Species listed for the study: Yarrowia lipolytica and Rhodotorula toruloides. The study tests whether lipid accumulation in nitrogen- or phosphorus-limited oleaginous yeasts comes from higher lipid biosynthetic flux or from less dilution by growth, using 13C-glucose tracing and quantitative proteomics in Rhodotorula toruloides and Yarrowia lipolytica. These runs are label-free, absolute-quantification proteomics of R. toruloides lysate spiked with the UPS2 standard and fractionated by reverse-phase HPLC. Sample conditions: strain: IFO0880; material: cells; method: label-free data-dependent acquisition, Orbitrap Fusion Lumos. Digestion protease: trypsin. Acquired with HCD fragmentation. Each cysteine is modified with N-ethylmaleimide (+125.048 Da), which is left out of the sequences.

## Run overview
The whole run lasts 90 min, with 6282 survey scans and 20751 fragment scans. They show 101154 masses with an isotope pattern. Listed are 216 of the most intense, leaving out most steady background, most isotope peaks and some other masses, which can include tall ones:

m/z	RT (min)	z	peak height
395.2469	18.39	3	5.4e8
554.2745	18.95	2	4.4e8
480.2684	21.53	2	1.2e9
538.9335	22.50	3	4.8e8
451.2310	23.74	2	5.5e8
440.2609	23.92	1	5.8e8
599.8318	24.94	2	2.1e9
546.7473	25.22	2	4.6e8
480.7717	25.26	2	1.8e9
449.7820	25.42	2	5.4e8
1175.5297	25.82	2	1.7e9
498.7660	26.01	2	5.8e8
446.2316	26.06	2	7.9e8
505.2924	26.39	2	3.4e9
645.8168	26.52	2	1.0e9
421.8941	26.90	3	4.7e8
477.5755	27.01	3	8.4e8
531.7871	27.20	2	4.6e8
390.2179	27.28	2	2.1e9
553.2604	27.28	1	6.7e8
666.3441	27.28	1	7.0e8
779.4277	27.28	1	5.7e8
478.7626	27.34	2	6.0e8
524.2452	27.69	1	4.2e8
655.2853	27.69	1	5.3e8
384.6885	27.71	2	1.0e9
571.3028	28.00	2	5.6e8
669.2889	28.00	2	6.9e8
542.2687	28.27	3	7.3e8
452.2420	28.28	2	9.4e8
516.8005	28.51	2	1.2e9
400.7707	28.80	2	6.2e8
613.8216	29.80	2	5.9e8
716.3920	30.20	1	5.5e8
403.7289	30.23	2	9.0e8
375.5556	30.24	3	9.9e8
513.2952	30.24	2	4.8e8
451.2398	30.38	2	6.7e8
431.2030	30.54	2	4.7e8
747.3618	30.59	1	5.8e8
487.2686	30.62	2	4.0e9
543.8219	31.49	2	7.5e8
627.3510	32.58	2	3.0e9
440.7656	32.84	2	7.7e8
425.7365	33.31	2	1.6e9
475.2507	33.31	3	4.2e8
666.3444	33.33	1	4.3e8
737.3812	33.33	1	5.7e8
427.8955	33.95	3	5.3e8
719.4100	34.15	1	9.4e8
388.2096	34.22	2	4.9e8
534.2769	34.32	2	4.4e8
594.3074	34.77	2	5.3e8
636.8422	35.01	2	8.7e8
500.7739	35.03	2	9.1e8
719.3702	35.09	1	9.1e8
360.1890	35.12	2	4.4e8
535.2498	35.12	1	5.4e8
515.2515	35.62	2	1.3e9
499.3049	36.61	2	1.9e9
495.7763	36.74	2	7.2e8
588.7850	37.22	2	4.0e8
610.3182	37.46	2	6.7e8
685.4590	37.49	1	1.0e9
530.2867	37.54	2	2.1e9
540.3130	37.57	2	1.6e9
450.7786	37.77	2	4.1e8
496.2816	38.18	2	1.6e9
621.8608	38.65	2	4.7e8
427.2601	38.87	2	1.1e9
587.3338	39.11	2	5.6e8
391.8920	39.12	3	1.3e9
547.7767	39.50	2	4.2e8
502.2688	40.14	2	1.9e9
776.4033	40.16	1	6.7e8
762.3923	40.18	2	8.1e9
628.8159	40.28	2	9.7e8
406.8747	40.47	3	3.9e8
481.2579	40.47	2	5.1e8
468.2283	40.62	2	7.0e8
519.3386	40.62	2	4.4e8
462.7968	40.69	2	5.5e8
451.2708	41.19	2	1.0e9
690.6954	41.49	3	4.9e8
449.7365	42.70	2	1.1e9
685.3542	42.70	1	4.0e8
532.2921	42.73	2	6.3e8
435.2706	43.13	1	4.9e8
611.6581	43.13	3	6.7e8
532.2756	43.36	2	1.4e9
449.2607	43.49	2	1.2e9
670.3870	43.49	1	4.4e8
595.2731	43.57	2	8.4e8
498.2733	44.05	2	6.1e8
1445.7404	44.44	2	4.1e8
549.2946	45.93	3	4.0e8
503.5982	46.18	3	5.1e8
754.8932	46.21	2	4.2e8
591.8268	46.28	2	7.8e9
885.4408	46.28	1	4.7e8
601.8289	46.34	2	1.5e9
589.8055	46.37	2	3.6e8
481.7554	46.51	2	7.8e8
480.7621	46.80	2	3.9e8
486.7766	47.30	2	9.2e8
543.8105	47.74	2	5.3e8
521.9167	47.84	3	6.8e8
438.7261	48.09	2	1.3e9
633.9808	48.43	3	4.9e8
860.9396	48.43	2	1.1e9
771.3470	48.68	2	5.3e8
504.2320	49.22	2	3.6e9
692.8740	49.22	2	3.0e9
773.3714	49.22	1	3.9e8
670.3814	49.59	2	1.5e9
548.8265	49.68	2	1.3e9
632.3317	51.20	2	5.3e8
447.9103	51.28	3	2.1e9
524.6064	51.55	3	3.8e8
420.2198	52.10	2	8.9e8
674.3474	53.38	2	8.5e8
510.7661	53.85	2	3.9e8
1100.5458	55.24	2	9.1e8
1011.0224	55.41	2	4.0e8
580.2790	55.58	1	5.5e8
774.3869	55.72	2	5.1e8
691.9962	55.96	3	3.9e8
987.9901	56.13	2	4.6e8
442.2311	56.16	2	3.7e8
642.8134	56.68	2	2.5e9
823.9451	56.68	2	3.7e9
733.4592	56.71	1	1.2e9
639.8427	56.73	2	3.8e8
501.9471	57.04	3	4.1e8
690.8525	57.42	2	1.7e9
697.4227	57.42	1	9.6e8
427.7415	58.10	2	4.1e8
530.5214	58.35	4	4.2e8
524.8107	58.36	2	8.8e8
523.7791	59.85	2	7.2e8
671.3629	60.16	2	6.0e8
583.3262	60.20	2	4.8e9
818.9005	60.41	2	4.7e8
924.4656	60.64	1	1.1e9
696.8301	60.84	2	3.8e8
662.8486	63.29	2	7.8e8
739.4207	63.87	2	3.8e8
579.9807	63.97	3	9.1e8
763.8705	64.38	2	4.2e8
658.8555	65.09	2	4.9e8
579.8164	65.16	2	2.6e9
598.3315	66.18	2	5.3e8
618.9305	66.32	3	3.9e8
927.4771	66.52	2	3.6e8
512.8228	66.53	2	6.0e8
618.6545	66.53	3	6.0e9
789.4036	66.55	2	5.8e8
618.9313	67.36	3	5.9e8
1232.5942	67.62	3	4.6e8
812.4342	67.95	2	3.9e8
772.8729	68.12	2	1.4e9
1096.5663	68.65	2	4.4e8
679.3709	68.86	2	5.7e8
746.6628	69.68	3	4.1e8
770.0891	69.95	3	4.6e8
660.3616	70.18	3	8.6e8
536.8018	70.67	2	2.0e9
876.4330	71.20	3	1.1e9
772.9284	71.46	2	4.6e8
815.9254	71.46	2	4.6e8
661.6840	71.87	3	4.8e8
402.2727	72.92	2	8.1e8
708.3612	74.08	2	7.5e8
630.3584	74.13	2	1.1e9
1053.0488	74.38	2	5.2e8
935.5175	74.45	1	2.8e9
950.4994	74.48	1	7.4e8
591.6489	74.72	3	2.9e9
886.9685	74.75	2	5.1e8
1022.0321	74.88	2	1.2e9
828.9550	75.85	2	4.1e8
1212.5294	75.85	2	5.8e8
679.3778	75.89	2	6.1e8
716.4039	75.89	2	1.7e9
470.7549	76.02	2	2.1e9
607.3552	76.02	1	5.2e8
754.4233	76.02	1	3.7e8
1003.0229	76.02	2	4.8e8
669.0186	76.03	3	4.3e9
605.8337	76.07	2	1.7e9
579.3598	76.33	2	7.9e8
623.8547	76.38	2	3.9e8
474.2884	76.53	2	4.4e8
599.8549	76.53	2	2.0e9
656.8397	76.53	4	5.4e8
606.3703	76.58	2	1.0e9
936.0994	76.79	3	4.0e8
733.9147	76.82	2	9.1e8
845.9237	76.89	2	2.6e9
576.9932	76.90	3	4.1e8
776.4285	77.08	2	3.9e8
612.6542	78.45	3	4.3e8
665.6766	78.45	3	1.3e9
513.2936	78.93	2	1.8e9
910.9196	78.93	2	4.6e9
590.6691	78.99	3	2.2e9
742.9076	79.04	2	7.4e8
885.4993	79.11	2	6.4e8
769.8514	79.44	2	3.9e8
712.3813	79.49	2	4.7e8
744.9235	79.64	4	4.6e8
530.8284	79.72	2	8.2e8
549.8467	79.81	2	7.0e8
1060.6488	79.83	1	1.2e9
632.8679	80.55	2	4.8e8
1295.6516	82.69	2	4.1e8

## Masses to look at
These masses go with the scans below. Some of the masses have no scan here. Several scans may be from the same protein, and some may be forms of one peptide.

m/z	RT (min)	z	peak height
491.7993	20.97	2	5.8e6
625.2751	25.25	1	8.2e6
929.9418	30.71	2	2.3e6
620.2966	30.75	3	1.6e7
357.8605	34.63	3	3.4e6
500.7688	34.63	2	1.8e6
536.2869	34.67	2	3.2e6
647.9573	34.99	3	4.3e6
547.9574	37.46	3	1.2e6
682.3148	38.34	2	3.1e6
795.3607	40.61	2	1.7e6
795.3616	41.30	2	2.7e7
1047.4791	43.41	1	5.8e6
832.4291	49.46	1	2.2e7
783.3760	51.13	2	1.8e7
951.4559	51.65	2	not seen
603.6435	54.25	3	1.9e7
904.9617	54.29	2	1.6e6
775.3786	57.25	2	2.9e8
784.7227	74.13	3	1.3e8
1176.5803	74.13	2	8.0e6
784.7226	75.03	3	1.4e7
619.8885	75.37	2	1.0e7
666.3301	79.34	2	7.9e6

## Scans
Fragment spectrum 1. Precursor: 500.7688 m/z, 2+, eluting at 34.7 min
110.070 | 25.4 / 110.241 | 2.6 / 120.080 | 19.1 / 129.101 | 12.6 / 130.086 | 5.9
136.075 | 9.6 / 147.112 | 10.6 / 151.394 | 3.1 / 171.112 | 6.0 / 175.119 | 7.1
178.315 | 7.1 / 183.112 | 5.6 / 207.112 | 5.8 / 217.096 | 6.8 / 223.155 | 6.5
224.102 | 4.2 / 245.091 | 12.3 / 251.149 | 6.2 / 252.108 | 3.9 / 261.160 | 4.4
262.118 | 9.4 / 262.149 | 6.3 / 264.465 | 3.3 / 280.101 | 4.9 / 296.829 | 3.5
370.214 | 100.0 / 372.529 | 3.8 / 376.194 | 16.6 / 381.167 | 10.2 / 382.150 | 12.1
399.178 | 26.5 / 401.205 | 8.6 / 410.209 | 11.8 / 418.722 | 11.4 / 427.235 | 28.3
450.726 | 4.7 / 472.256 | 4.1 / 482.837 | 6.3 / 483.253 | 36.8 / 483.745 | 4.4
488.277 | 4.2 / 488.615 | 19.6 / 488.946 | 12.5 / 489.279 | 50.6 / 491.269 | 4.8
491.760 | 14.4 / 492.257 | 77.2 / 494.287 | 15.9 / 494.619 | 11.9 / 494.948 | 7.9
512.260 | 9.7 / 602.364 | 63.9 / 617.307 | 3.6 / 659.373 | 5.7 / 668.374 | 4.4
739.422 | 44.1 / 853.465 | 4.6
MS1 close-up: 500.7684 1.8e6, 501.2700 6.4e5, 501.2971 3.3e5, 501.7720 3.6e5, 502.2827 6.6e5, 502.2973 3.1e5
Likeliest peptide: FNHLLNSR
Confidence: high, 99%
Alternatives: n/a
Interpreted peaks:
mz,ion
175.119,y1
262.149,y2
376.194,y3
489.279,y4
602.364,y5
739.422,y6
370.214,y6++
853.465,y7
427.235,y7++
262.118,b2
399.178,b3
512.260,b4
472.256,y4-NH3
418.722,y7-NH3++
245.091,b2-NH3
381.167,b3-H2O
382.150,b3-NH3
491.760,parent-H2O++
492.257,parent-NH3++
223.155,internal-HL-CO
251.149,internal-HL
252.108,internal-NH
110.070,imm. H
120.080,imm. F

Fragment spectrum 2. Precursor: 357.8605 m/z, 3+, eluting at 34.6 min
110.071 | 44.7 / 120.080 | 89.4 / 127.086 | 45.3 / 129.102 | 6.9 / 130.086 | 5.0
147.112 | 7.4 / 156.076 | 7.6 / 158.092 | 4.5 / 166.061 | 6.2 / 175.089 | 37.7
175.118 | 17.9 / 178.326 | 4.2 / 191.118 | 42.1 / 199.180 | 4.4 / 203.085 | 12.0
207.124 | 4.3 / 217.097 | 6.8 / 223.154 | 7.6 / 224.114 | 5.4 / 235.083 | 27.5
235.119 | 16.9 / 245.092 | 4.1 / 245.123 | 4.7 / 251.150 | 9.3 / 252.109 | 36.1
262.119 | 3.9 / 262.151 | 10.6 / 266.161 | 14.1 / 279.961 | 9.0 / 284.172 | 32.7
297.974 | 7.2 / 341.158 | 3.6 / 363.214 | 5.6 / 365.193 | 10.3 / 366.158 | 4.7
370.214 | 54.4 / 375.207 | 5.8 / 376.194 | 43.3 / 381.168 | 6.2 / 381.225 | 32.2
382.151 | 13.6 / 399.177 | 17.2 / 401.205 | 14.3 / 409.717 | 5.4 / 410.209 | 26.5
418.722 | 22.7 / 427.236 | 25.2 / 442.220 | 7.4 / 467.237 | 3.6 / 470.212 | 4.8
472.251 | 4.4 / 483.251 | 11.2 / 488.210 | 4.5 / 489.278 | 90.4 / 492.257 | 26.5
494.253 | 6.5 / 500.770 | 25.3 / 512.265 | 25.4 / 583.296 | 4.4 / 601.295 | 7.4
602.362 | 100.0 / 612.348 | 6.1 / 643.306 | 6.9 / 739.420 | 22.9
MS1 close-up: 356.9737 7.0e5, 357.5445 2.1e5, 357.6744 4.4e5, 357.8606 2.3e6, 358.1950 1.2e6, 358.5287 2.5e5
Against scan 1, the neutral mass is about 71.04 Da heavier. The two peak together, so the shorter may have broken off the longer in the ion source. The peaks in common include that scan's y1, y2, y3, y4, y5, y6, y6++ and y7++. Shifted by that mass: that scan's b3 to 470.212 (b4 here), b4 to 583.296 (b5 here).
Likeliest peptide: AFNHLLNSR
Confidence: high, 99%
Alternatives: n/a
Interpreted peaks:
mz,ion
175.118,y1
262.151,y2
376.194,y3
489.278,y4
602.362,y5
739.420,y6
370.214,y6++
427.236,y7++
500.770,y8++
470.212,b4
583.296,b5
158.092,y1-NH3
245.123,y2-NH3
472.251,y4-NH3
418.722,y7-NH3++
492.257,y8-NH3++
191.118,a2
442.220,a4
223.154,internal-HL-CO
224.114,internal-NH-CO
251.150,internal-HL
252.109,internal-NH
262.119,internal-FN
365.193,internal-NHL
399.177,internal-FNH
512.265,internal-FNHL
110.071,imm. H
120.080,imm. F

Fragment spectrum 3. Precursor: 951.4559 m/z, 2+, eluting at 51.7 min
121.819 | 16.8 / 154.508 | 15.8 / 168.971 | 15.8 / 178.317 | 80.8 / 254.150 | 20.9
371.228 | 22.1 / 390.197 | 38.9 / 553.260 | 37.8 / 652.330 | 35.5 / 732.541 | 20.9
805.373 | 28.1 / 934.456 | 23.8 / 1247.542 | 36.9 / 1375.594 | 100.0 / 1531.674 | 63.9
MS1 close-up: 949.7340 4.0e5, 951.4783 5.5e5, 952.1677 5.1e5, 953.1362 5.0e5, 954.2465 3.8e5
Likeliest peptide: ASLVGVGAGEVDEESETPR
Confidence: low, 60%
Alternatives: n/a
Interpreted peaks:
mz,ion
1247.542,y11
1375.594,y13
1531.674,y15
371.228,b4
254.150,b3-H2O

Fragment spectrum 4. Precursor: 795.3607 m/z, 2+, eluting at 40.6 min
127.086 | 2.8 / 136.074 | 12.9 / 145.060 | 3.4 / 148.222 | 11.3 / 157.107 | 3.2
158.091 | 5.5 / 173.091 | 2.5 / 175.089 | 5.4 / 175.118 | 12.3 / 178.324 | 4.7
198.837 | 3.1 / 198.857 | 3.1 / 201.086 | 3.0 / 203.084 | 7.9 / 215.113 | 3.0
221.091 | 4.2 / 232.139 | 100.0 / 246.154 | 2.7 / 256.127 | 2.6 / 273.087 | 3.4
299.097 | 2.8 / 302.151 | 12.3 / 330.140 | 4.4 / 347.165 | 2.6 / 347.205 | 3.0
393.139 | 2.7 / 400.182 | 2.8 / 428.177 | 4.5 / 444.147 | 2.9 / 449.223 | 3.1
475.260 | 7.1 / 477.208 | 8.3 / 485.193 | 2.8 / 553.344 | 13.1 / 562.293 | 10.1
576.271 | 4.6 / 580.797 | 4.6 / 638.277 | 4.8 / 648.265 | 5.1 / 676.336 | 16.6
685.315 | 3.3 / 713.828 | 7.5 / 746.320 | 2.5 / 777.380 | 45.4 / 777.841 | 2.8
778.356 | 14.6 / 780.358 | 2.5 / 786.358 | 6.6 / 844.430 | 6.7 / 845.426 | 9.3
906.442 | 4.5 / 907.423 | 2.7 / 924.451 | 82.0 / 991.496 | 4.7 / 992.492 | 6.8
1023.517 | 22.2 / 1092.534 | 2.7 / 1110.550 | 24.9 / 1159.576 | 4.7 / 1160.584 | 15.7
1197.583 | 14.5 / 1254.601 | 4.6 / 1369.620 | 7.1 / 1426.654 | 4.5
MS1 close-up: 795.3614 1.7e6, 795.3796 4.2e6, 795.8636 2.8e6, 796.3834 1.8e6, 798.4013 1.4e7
Likeliest peptide: YGN[Deamidated]GSSVFTNSGATAR
Confidence: high, 99%
Alternatives: n/a
Interpreted peaks:
mz,ion
175.118,y1
246.154,y2
347.205,y3
475.260,y5
562.293,y6
676.336,y7
777.380,y8
924.451,y9
1023.517,y10
1110.550,y11
1197.583,y12
1254.601,y13
1369.620,y14
685.315,y14++
1426.654,y15
713.828,y15++
221.091,b2
393.139,b4
157.107,y1-H2O
158.091,y1-NH3
906.442,y9-H2O
907.423,y9-NH3
1092.534,y11-H2O
203.084,b2-H2O
648.265,b7-H2O
786.358,parent-H2O++
145.060,internal-GS
173.091,internal-AT
330.140,internal-NSGA
136.074,imm. Y

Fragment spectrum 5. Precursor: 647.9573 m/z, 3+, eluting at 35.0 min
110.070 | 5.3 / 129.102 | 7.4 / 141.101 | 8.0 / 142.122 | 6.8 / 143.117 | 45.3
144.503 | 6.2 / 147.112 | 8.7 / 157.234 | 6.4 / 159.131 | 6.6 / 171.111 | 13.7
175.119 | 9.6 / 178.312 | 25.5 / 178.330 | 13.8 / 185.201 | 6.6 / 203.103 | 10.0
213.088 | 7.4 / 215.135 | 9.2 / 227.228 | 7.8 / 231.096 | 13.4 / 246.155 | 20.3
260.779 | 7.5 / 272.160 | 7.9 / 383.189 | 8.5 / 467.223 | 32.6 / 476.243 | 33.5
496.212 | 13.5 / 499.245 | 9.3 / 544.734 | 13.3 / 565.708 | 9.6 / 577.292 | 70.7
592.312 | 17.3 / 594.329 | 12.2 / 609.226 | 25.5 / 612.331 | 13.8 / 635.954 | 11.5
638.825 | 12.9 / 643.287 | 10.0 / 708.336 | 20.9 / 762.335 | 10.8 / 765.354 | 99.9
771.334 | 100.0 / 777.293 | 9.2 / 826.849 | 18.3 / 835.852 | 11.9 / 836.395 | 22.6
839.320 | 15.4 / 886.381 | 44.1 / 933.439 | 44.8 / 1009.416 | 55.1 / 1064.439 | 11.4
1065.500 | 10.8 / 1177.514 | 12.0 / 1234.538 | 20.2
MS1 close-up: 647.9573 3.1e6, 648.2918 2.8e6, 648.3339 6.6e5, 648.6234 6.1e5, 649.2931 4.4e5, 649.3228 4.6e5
Likeliest peptide: GLTEPDHGSDPAGMTTEAR
Confidence: high, 99%
Alternatives: n/a
Interpreted peaks:
mz,ion
175.119,y1
246.155,y2
476.243,y4
577.292,y5
708.336,y6
765.354,y7
383.189,y7++
836.395,y8
933.439,y9
467.223,y9++
771.334,y15++
835.852,y16++
886.381,y17++
171.111,b2
272.160,b3
1009.416,b10
1177.514,b12
1234.538,b13
762.335,y15-H2O++
826.849,y16-H2O++
496.212,b10-H2O++
544.734,b11-H2O++
143.117,a2
203.103,internal-TT
213.088,internal-PD
231.096,internal-TE
609.226,internal-PDHGSD
110.070,imm. H

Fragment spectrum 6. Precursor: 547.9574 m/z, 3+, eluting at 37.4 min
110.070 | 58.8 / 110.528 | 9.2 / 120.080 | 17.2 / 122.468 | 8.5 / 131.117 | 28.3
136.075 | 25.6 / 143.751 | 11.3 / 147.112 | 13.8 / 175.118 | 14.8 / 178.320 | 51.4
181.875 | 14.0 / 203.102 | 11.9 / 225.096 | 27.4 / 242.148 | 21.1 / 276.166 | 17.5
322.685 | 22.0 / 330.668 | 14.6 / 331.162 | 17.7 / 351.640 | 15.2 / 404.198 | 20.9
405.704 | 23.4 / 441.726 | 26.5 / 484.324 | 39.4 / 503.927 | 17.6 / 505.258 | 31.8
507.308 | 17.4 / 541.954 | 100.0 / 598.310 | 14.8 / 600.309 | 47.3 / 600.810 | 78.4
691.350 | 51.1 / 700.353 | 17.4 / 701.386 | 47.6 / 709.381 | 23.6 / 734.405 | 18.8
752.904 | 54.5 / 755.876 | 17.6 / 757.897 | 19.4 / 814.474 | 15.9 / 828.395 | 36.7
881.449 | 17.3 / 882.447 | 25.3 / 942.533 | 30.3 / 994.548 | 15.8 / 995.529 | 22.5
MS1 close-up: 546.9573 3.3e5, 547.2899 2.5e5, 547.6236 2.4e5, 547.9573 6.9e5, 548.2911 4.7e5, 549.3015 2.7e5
Likeliest peptide: HSAYQLGALGHGFRK
Confidence: high, 99%
Alternatives: n/a
Interpreted peaks:
mz,ion
147.112,y1
507.308,y4
322.685,y5++
701.386,y6
814.474,y7
942.533,y9
709.381,y13++
752.904,y14++
225.096,b2
700.353,b6
828.395,b8
405.704,b8-H2O++
541.954,parent-H2O+++
242.148,internal-QL
110.070,imm. H
120.080,imm. F
136.075,imm. Y

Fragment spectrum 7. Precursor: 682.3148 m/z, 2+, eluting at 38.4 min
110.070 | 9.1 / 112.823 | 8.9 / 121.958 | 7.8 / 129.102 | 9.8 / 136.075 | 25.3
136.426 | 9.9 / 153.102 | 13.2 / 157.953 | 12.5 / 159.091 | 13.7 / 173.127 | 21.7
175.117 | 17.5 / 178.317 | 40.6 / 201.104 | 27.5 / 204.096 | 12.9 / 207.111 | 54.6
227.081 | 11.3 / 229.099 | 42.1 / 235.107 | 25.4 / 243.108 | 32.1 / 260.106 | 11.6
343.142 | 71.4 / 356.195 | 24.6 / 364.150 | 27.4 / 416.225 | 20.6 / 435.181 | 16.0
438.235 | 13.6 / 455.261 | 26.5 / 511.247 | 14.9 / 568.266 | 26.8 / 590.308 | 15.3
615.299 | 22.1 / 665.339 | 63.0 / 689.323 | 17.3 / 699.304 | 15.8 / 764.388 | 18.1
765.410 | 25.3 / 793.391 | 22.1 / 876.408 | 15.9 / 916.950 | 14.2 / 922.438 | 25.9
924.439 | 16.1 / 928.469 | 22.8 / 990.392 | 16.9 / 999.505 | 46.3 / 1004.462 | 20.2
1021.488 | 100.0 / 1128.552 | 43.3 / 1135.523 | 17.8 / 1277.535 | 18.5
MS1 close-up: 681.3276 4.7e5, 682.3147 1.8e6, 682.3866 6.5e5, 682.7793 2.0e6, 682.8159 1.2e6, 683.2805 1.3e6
Likeliest peptide: PMNPMGAPQVHQG
Confidence: high, 99%
Alternatives: n/a
Interpreted peaks:
mz,ion
204.096,y2
665.339,y6
793.391,y8
924.439,y9
1021.488,y10
511.247,y10++
1135.523,y11
568.266,y11++
229.099,b2
343.142,b3
699.304,b7
1004.462,y10-NH3
201.104,a2
260.106,internal-MGA
110.070,imm. H

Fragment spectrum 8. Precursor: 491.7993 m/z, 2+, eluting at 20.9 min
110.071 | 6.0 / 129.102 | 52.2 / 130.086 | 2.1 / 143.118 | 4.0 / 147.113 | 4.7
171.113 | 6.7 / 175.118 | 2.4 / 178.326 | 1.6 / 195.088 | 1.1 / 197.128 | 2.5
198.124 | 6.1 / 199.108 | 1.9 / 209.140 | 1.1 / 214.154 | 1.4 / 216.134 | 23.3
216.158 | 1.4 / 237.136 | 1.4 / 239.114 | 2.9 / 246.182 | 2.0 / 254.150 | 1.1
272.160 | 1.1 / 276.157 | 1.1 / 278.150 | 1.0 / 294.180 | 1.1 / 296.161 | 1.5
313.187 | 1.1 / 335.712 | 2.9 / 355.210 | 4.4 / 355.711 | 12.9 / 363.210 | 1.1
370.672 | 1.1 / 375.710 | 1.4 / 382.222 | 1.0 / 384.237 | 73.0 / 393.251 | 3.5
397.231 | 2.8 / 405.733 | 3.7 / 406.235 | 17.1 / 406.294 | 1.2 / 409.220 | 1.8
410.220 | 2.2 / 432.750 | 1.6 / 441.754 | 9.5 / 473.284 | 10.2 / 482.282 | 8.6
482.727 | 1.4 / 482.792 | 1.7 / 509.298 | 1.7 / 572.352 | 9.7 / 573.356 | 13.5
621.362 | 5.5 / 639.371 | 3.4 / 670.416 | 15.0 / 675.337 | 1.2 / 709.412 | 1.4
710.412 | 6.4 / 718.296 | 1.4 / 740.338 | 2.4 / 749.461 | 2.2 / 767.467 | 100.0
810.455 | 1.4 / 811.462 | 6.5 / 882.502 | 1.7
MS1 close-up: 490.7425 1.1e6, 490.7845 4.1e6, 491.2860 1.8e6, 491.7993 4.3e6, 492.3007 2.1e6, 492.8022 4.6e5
Likeliest peptide: SKPPVVVEK
Confidence: high, 99%
Alternatives: n/a
Interpreted peaks:
mz,ion
147.113,y1
276.157,y2
573.356,y5
670.416,y6
335.712,y6++
767.467,y7
384.237,y7++
216.134,b2
313.187,b3
129.102,y1-H2O
130.086,y1-NH3
749.461,y7-H2O
198.124,b2-H2O
199.108,b2-NH3
296.161,b3-NH3
482.792,parent-H2O++
197.128,internal-PV
294.180,internal-PPV
393.251,internal-PPVV
621.362,internal-PPVVVE
Apparently also in the isolation window: VATHVANIR [z=2] - b2 171.113, y1 175.118, b3 272.160, b4 409.220, y4 473.284, y5 572.352, y6 709.412, y7 810.455

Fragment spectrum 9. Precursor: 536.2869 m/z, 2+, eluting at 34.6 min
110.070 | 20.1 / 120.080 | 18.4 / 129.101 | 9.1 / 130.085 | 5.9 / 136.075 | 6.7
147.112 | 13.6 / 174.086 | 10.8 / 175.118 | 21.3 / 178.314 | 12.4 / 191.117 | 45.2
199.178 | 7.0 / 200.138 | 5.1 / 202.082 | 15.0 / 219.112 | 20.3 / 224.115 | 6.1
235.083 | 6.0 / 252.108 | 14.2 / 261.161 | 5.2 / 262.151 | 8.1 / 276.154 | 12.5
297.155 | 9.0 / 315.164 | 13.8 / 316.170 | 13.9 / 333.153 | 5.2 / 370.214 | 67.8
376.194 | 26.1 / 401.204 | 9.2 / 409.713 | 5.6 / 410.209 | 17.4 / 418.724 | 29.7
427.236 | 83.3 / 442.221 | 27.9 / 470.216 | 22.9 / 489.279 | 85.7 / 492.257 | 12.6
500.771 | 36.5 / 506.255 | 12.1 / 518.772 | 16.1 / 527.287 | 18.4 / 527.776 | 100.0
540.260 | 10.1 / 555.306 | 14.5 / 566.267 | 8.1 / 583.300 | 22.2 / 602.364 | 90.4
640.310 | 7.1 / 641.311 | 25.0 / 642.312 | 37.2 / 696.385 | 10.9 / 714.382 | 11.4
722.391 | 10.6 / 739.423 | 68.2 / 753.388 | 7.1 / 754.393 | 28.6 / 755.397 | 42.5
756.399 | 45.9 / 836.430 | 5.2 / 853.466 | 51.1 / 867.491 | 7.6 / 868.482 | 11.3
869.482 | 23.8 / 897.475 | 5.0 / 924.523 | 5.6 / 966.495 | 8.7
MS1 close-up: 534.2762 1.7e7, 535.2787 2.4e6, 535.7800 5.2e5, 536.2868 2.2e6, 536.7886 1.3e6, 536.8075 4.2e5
The same neutral mass as scan 2, at another charge and at about the same time. Recurring here: scan 2's y2, y3, y4, y5, y6, y6++, y7++ and y8++.
Likeliest peptide: AFNHLLNSR
Confidence: high, 99%
Alternatives: n/a
Interpreted peaks:
mz,ion
175.118,y1
262.151,y2
376.194,y3
489.279,y4
602.364,y5
739.423,y6
370.214,y6++
853.466,y7
427.236,y7++
500.771,y8++
219.112,b2
333.153,b3
470.216,b4
583.300,b5
696.385,b6
722.391,y6-NH3
836.430,y7-NH3
418.724,y7-NH3++
492.257,y8-NH3++
566.267,b5-NH3
191.117,a2
442.221,a4
555.306,a5
527.287,parent-H2O++
527.776,parent-NH3++
174.086,internal-NS-CO
202.082,internal-NS
224.115,internal-NH-CO
252.108,internal-NH
297.155,internal-LNS-H2O
315.164,internal-LNS
110.070,imm. H
120.080,imm. F

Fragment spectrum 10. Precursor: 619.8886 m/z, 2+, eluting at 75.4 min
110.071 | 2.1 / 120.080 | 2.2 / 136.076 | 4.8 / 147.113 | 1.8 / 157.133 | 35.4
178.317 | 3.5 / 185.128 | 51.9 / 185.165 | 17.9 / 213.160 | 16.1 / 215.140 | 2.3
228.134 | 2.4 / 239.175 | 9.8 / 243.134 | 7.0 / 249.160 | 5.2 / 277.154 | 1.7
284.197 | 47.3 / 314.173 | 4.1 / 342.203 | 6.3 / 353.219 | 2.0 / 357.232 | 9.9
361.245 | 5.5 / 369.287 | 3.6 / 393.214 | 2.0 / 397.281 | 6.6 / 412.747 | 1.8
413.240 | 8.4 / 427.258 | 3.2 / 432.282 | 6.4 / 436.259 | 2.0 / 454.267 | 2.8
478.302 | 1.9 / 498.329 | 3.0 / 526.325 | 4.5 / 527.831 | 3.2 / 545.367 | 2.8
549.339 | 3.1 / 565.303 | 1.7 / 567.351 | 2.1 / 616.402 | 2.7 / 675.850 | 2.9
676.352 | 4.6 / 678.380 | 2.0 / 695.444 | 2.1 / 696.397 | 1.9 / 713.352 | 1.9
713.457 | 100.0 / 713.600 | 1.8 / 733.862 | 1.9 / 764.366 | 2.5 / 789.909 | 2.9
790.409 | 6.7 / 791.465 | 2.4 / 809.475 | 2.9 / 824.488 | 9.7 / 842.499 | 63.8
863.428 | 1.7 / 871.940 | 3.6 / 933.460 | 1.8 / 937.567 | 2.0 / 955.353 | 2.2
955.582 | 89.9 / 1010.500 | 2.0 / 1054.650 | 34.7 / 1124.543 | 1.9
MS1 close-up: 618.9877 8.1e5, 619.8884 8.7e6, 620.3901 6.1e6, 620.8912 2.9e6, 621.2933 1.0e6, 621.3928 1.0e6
Likeliest peptide: ALVIEPALATLK
Confidence: high, 99%
Alternatives: n/a
Interpreted peaks:
mz,ion
147.113,y1
361.245,y3
432.282,y4
545.367,y5
616.402,y6
713.457,y7
357.232,y7++
842.499,y8
955.582,y9
1054.650,y10
527.831,y10++
185.128,b2
284.197,b3
397.281,b4
526.325,b5
695.444,y7-H2O
824.488,y8-H2O
412.747,y8-H2O++
413.240,y8-NH3++
937.567,y9-H2O
157.133,a2
369.287,a4
498.329,a5
185.165,internal-LV-CO
213.160,internal-LV
215.140,internal-TL
243.134,internal-IE
342.203,internal-VIE
353.219,internal-PALA
454.267,internal-PALAT
567.351,internal-PALATL

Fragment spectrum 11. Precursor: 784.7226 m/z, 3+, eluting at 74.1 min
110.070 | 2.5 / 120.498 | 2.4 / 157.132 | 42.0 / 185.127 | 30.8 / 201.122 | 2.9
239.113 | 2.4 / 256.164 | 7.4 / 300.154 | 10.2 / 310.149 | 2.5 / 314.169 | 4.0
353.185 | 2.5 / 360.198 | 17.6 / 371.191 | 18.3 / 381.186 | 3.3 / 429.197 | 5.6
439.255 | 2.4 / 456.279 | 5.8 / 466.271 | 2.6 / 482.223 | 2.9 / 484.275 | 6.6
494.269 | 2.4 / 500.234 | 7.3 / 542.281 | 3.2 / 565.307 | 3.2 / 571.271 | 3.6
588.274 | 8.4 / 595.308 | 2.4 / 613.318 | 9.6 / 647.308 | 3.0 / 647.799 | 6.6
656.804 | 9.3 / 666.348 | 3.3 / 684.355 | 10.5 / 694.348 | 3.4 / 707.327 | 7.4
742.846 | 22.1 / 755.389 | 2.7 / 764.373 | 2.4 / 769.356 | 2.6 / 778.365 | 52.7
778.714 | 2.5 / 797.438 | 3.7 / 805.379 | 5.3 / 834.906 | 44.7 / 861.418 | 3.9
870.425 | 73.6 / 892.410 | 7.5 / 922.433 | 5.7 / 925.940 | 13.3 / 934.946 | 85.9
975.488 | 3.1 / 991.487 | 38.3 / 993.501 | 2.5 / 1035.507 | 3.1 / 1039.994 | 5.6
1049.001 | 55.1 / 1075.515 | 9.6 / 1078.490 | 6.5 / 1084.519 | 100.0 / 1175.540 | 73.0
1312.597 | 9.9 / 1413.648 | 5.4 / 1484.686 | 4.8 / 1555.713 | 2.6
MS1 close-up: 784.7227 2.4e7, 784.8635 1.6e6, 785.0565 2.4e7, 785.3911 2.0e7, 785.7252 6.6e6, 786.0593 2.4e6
Likeliest peptide: ALADLEALAATHPWSGTATDGQR
Confidence: high, 99%
Alternatives: n/a
Interpreted peaks:
mz,ion
360.198,y3
647.308,y6
805.379,y8
892.410,y9
1078.490,y10
1175.540,y11
588.274,y11++
1312.597,y12
656.804,y12++
1413.648,y13
707.327,y13++
1484.686,y14
742.846,y14++
1555.713,y15
778.365,y15++
834.906,y16++
870.425,y17++
934.946,y18++
991.487,y19++
1049.001,y20++
1084.519,y21++
185.127,b2
256.164,b3
371.191,b4
484.275,b5
613.318,b6
684.355,b7
797.438,b8
647.799,y12-H2O++
769.356,y15-H2O++
861.418,y17-H2O++
925.940,y18-H2O++
1039.994,y20-H2O++
1075.515,y21-H2O++
353.185,b4-H2O
595.308,b6-H2O
666.348,b7-H2O
157.132,a2
456.279,a5
778.714,parent-H2O+++
239.113,internal-TH
300.154,internal-LAD
310.149,internal-ATH
314.169,internal-LEA
381.186,internal-AATH
429.197,internal-ADLE
110.070,imm. H

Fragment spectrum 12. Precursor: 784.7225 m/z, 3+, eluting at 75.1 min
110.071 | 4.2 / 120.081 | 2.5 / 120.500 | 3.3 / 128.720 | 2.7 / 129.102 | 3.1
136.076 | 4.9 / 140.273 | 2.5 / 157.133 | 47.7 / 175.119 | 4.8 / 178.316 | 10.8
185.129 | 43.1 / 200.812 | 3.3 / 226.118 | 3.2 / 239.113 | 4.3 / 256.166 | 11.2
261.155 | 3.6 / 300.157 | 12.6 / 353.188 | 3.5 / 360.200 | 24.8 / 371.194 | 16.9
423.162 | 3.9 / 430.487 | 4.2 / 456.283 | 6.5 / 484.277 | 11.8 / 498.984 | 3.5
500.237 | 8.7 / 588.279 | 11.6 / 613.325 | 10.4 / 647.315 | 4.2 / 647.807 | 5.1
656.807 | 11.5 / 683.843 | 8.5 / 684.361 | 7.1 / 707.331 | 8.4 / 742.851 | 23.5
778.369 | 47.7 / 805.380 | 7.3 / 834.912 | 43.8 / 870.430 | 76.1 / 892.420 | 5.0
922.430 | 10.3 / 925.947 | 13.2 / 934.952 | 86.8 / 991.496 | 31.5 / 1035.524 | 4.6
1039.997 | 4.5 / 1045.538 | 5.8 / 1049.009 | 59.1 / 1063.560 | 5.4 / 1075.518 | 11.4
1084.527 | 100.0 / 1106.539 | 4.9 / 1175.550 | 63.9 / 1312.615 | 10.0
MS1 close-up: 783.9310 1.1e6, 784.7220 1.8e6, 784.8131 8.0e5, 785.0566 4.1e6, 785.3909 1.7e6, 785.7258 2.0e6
The same precursor as scan 11. Shared peaks include scan 11's y14++, y15++, y16++, y17++, y18++, y19++, y20++ and y21++.
Likeliest peptide: ALADLEALAATHPWSGTATDGQR
Confidence: high, 99%
Alternatives: n/a
Interpreted peaks:
mz,ion
175.119,y1
360.200,y3
647.315,y6
805.380,y8
892.420,y9
1175.550,y11
588.279,y11++
1312.615,y12
656.807,y12++
707.331,y13++
742.851,y14++
778.369,y15++
834.912,y16++
870.430,y17++
934.952,y18++
991.496,y19++
1049.009,y20++
1084.527,y21++
185.129,b2
256.166,b3
371.194,b4
484.277,b5
613.325,b6
684.361,b7
647.807,y12-H2O++
925.947,y18-H2O++
1039.997,y20-H2O++
1075.518,y21-H2O++
353.188,b4-H2O
157.133,a2
456.283,a5
239.113,internal-TH
300.157,internal-LAD
110.071,imm. H

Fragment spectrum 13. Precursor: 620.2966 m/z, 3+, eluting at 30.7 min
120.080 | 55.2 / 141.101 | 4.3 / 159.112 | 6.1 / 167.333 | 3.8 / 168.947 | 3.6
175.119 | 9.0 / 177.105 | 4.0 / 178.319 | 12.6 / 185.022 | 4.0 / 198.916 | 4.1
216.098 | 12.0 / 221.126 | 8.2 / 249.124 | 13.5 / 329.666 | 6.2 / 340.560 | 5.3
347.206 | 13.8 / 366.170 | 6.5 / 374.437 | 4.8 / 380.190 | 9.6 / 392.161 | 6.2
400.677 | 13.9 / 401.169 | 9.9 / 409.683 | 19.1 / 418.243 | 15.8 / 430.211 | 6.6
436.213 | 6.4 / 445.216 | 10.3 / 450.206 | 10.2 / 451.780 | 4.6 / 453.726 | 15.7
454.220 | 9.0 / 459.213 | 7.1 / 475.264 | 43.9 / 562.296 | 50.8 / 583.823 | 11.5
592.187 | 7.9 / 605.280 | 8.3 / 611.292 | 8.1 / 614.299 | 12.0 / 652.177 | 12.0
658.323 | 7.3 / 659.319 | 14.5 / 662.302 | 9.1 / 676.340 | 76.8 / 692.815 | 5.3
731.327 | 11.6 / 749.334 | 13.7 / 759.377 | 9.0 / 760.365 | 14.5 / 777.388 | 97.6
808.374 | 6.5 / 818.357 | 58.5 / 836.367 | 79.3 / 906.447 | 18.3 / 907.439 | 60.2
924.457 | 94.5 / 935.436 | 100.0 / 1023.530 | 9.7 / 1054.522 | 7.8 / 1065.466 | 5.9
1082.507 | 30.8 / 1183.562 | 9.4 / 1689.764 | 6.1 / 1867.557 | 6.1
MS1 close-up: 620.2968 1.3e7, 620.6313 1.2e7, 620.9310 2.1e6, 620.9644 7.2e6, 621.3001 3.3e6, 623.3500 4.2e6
Compared with scan 4, the neutral mass is about 269.16 Da heavier. Shared peaks include scan 4's y1, y3, y5, y6, y7, y8, y9 and y10. Moved by the same mass: that scan's b4 to 662.302 (b6 here).
Likeliest peptide: NRYGNGSSVFTNSGATAR
Confidence: high, 99%
Alternatives: n/a
Interpreted peaks:
mz,ion
175.119,y1
347.206,y3
418.243,y4
475.264,y5
562.296,y6
676.340,y7
777.388,y8
924.457,y9
1023.530,y10
605.280,b5
662.302,b6
749.334,b7
836.367,b8
935.436,b9
1082.507,b10
1183.562,b11
692.815,b13++
658.323,y7-H2O
659.319,y7-NH3
329.666,y7-H2O++
759.377,y8-H2O
760.365,y8-NH3
380.190,y8-H2O++
906.447,y9-H2O
907.439,y9-NH3
453.726,y9-H2O++
454.220,y9-NH3++
731.327,b7-H2O
366.170,b7-H2O++
818.357,b8-H2O
409.683,b8-H2O++
459.213,b9-H2O++
808.374,a8
614.299,parent-H2O+++
216.098,internal-TN
249.124,internal-FT
392.161,internal-YGNG
120.080,imm. F

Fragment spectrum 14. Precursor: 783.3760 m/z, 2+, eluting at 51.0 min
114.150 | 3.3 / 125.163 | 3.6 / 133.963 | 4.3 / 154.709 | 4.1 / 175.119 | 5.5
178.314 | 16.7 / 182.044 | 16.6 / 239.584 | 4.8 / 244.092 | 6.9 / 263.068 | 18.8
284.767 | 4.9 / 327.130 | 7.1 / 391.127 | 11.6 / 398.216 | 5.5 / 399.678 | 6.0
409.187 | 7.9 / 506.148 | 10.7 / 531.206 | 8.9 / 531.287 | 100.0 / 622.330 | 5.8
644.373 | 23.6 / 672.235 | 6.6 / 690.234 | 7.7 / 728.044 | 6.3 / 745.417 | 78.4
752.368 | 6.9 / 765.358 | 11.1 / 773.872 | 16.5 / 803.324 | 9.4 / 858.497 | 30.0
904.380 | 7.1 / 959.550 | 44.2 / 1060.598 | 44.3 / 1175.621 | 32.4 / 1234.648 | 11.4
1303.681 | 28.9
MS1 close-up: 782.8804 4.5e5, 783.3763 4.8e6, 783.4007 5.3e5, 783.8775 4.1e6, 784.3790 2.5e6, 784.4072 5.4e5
Likeliest peptide: DM[Oxidation]QDTTITLPSATR
Confidence: high, 99%
Alternatives: n/a
Interpreted peaks:
mz,ion
175.119,y1
531.287,y5
644.373,y6
745.417,y7
858.497,y8
959.550,y9
1060.598,y10
1175.621,y11
1303.681,y12
263.068,b2
391.127,b3
506.148,b4
327.130,b3-CH4SO
690.234,b6-H2O
803.324,b7-H2O
244.092,internal-QD

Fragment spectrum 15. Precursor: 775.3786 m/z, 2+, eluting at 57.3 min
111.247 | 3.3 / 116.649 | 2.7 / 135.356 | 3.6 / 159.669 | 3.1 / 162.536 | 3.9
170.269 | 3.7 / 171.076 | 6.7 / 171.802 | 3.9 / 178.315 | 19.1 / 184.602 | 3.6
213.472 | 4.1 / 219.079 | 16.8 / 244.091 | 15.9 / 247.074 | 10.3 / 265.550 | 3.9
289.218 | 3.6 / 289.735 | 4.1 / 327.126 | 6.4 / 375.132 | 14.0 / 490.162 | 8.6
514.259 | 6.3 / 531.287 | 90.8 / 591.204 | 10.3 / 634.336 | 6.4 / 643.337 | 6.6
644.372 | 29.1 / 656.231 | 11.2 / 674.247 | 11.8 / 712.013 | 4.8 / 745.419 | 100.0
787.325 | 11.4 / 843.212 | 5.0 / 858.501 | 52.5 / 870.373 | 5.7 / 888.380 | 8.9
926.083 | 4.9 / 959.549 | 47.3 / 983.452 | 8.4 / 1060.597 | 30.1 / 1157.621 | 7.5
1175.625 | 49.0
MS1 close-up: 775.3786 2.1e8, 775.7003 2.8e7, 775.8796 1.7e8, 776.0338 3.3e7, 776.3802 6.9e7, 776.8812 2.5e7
Relative to scan 14, the neutral mass is about 15.99 Da lighter. Recurring here: that scan's y5, y6, y7, y8, y9, y10 and y11. Shifted by that mass: scan 14's b2 to 247.074, b3 to 375.132, b4 to 490.162.
Likeliest peptide: DMQDTTITLPSATR
Confidence: high, 99%
Alternatives: n/a
Interpreted peaks:
mz,ion
531.287,y5
644.372,y6
745.419,y7
858.501,y8
959.549,y9
1060.597,y10
1175.625,y11
247.074,b2
375.132,b3
490.162,b4
591.204,b5
514.259,y5-NH3
1157.621,y11-H2O
643.337,y12-H2O++
674.247,b6-H2O
787.325,b7-H2O
888.380,b8-H2O
219.079,a2
244.091,internal-QD

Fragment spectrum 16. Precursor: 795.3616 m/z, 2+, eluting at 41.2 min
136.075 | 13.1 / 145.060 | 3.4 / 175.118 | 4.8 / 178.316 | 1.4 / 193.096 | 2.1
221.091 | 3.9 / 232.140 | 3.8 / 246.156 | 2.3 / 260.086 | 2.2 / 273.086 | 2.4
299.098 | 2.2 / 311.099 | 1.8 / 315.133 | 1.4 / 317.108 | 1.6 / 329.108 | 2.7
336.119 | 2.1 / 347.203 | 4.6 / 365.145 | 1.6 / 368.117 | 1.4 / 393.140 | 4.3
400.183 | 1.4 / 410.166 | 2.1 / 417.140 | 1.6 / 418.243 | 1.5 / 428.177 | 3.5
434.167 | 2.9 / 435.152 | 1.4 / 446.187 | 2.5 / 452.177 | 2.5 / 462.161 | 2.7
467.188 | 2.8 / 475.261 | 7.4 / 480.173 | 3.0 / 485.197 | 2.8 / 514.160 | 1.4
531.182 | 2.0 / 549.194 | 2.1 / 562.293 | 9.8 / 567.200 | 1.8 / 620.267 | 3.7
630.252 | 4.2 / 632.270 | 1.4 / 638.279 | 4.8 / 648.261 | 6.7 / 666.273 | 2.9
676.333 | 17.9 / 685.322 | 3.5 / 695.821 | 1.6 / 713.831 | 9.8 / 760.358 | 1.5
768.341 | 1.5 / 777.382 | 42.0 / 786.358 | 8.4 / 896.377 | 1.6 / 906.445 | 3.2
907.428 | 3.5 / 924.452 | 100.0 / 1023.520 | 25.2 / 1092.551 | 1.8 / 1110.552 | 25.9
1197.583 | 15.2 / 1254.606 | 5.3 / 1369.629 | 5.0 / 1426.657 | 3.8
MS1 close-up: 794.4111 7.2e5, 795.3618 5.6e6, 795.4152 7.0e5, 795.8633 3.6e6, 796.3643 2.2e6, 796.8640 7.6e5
Same precursor as scan 4. Recurring here: that scan's y10, y11, y12, y13, y14, y14++, y15 and y15++.
Likeliest peptide: YGN[Deamidated]GSSVFTNSGATAR
Confidence: high, 99%
Alternatives: n/a
Interpreted peaks:
mz,ion
175.118,y1
246.156,y2
347.203,y3
418.243,y4
475.261,y5
562.293,y6
676.333,y7
777.382,y8
924.452,y9
1023.520,y10
1110.552,y11
1197.583,y12
1254.606,y13
1369.629,y14
685.322,y14++
1426.657,y15
713.831,y15++
221.091,b2
336.119,b3
393.140,b4
480.173,b5
567.200,b6
666.273,b7
760.358,y8-NH3
906.445,y9-H2O
907.428,y9-NH3
1092.551,y11-H2O
462.161,b5-H2O
549.194,b6-H2O
648.261,b7-H2O
896.377,b9-H2O
193.096,a2
365.145,a4
452.177,a5
638.279,a7
786.358,parent-H2O++
145.060,internal-GS
260.086,internal-N[Deamidated]GS
317.108,internal-GN[Deamidated]GS
136.075,imm. Y

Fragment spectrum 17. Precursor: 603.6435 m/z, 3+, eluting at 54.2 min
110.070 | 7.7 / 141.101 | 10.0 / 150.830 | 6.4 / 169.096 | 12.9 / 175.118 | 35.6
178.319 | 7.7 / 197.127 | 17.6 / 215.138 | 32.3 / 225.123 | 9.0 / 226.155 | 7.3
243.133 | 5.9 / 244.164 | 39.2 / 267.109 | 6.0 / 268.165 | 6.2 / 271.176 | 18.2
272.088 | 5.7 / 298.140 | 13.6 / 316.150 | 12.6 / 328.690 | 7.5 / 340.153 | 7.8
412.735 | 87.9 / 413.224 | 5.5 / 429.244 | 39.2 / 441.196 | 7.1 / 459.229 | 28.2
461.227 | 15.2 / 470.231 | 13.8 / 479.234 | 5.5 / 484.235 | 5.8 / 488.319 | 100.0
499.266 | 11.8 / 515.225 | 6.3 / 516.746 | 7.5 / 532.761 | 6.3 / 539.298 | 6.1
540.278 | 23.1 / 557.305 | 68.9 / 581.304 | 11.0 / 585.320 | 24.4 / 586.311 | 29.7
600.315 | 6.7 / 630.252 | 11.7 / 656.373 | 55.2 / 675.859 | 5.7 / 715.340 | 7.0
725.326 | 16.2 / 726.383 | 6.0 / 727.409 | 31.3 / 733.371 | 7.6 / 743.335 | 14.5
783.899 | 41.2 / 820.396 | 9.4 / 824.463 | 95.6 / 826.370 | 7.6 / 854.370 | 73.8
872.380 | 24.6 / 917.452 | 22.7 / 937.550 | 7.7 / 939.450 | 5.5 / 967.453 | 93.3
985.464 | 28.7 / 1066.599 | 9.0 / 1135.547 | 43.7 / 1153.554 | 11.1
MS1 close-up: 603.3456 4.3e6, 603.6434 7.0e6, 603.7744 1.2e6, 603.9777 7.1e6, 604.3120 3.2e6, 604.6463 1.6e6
Likeliest peptide: ELDTFHEIPAVQGQPK
Confidence: high, 99%
Alternatives: n/a
Interpreted peaks:
mz,ion
244.164,y2
429.244,y4
557.305,y5
656.373,y6
328.690,y6++
727.409,y7
824.463,y8
412.735,y8++
937.550,y9
1066.599,y10
675.859,y12++
726.383,y13++
783.899,y14++
243.133,b2
743.335,b6
872.380,b7
985.464,b8
1153.554,b10
226.155,y2-H2O
540.278,y5-NH3
225.123,b2-H2O
340.153,b3-H2O
441.196,b4-H2O
725.326,b6-H2O
854.370,b7-H2O
967.453,b8-H2O
484.235,b8-H2O++
532.761,b9-H2O++
1135.547,b10-H2O
215.138,a2
715.340,a6
141.101,internal-PA-CO
169.096,internal-PA
267.109,internal-HE
268.165,internal-PAV
515.225,internal-TFHE
581.304,internal-PAVQGQ
110.070,imm. H

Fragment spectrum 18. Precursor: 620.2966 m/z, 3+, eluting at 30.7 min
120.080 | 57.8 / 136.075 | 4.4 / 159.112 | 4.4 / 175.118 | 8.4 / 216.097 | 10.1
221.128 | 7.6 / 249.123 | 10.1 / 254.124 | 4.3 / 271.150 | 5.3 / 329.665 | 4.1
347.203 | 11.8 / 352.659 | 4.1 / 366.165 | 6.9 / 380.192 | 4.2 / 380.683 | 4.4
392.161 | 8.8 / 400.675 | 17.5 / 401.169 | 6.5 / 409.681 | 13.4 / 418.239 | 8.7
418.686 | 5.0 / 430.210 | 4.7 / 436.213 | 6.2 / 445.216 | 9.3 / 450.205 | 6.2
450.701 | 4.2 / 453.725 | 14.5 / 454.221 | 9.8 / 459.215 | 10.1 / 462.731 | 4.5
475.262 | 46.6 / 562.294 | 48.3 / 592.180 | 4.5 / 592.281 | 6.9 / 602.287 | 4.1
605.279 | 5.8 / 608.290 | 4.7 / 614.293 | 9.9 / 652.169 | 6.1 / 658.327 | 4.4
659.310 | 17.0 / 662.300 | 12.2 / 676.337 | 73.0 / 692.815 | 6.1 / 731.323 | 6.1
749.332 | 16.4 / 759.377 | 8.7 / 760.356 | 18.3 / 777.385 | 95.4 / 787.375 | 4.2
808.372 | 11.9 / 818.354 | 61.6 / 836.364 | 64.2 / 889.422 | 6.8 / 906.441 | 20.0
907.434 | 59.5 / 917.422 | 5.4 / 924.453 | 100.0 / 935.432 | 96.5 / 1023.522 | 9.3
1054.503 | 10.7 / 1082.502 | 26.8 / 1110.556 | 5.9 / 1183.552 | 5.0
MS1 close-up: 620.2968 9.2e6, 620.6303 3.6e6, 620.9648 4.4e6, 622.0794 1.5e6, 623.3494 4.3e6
Same precursor as scan 13 and at about the same time. Shared peaks include scan 13's y3, y4, y5, y6, y7, y8, y9 and y10.
Likeliest peptide: NRYGNGSSVFTNSGATAR
Confidence: high, 99%
Alternatives: n/a
Interpreted peaks:
mz,ion
175.118,y1
347.203,y3
418.239,y4
475.262,y5
562.294,y6
676.337,y7
777.385,y8
924.453,y9
462.731,y9++
1023.522,y10
1110.556,y11
271.150,b2
605.279,b5
662.300,b6
749.332,b7
836.364,b8
418.686,b8++
935.432,b9
1082.502,b10
1183.552,b11
592.281,b11++
692.815,b13++
658.327,y7-H2O
659.310,y7-NH3
329.665,y7-H2O++
759.377,y8-H2O
760.356,y8-NH3
380.192,y8-H2O++
380.683,y8-NH3++
906.441,y9-H2O
907.434,y9-NH3
453.725,y9-H2O++
454.221,y9-NH3++
254.124,b2-NH3
731.323,b7-H2O
366.165,b7-H2O++
818.354,b8-H2O
409.681,b8-H2O++
917.422,b9-H2O
459.215,b9-H2O++
808.372,a8
1054.503,a10
614.293,parent-H2O+++
216.097,internal-TN
221.128,internal-FT-CO
249.123,internal-FT
120.080,imm. F
136.075,imm. Y

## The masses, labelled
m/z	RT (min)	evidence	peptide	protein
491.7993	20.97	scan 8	SKPPVVVEK	mRNA-capping enzyme subunit beta (A0A0K3CMJ2)
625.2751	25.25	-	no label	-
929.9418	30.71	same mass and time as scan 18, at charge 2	NRYGNGSSVFTNSGATAR	methylmalonate-semialdehyde dehydrogenase (CoA acylating) (A0A061AL30)
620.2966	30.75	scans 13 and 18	NRYGNGSSVFTNSGATAR	methylmalonate-semialdehyde dehydrogenase (CoA acylating) (A0A061AL30)
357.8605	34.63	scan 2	AFNHLLNSR	mRNA-capping enzyme subunit beta (A0A0K3CMJ2)
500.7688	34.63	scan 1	FNHLLNSR	mRNA-capping enzyme subunit beta (A0A0K3CMJ2)
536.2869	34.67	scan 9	AFNHLLNSR	mRNA-capping enzyme subunit beta (A0A0K3CMJ2)
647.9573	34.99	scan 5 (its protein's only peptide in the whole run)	GLTEPDHGSDPAGMTTEAR	RHTO0S06e01838g1_1 (A0A061AW73) (rests on one peptide)
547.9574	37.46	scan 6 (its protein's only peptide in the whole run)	HSAYQLGALGHGFRK	Hexose transport-related protein (A0A0K3CJK9) (rests on one peptide)
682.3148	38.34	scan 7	PMNPMGAPQVHQG	Histone H2A (A0A061B3Q8)
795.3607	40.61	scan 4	YGN[Deamidated]GSSVFTNSGATAR	methylmalonate-semialdehyde dehydrogenase (CoA acylating) (A0A061AL30)
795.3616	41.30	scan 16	YGN[Deamidated]GSSVFTNSGATAR	methylmalonate-semialdehyde dehydrogenase (CoA acylating) (A0A061AL30)
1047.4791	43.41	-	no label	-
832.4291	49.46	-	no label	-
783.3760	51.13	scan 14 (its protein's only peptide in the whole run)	DM[Oxidation]QDTTITLPSATR	RHTO0S15e02322g1_1 (A0A061BCX9) (rests on one peptide)
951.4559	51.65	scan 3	ASLVGVGAGEVDEESETPR (uncertain)	BY PROTMAP: gi|647394883|emb|CDR36117.1| RHTO0S01e14576g1_1 [Rhodosporidium toruloides] (A0A0K3C7C5), if the peptide is right
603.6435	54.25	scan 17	ELDTFHEIPAVQGQPK	mRNA-capping enzyme subunit beta (A0A0K3CMJ2)
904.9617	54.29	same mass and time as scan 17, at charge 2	ELDTFHEIPAVQGQPK	mRNA-capping enzyme subunit beta (A0A0K3CMJ2)
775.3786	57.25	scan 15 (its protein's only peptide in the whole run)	DMQDTTITLPSATR	RHTO0S15e02322g1_1 (A0A061BCX9) (rests on one peptide)
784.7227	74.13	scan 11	ALADLEALAATHPWSGTATDGQR	methylmalonate-semialdehyde dehydrogenase (CoA acylating) (A0A061AL30)
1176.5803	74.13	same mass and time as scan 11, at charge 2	ALADLEALAATHPWSGTATDGQR	methylmalonate-semialdehyde dehydrogenase (CoA acylating) (A0A061AL30)
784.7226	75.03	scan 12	ALADLEALAATHPWSGTATDGQR	methylmalonate-semialdehyde dehydrogenase (CoA acylating) (A0A061AL30)
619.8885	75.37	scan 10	ALVIEPALATLK	BY PROTMAP: gi|647394883|emb|CDR36117.1| RHTO0S01e14576g1_1 [Rhodosporidium toruloides] (A0A0K3C7C5)
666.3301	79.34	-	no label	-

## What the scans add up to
- Scans 1, 2, 8, 9 and 17: 4 peptides of mRNA-capping enzyme subunit beta (FGENESH: predicted gene_15.21, A0A0K3CMJ2). These scans cover residues 301-309, 330-345 and 358-366 of its 481 residues.
- Scans 4, 11, 12, 13, 16 and 18: 3 peptides of methylmalonate-semialdehyde dehydrogenase (CoA acylating) (RHTO0S_03e07954g, A0A061AL30). These scans cover residues 29-51 and 452-469 of its 545 residues.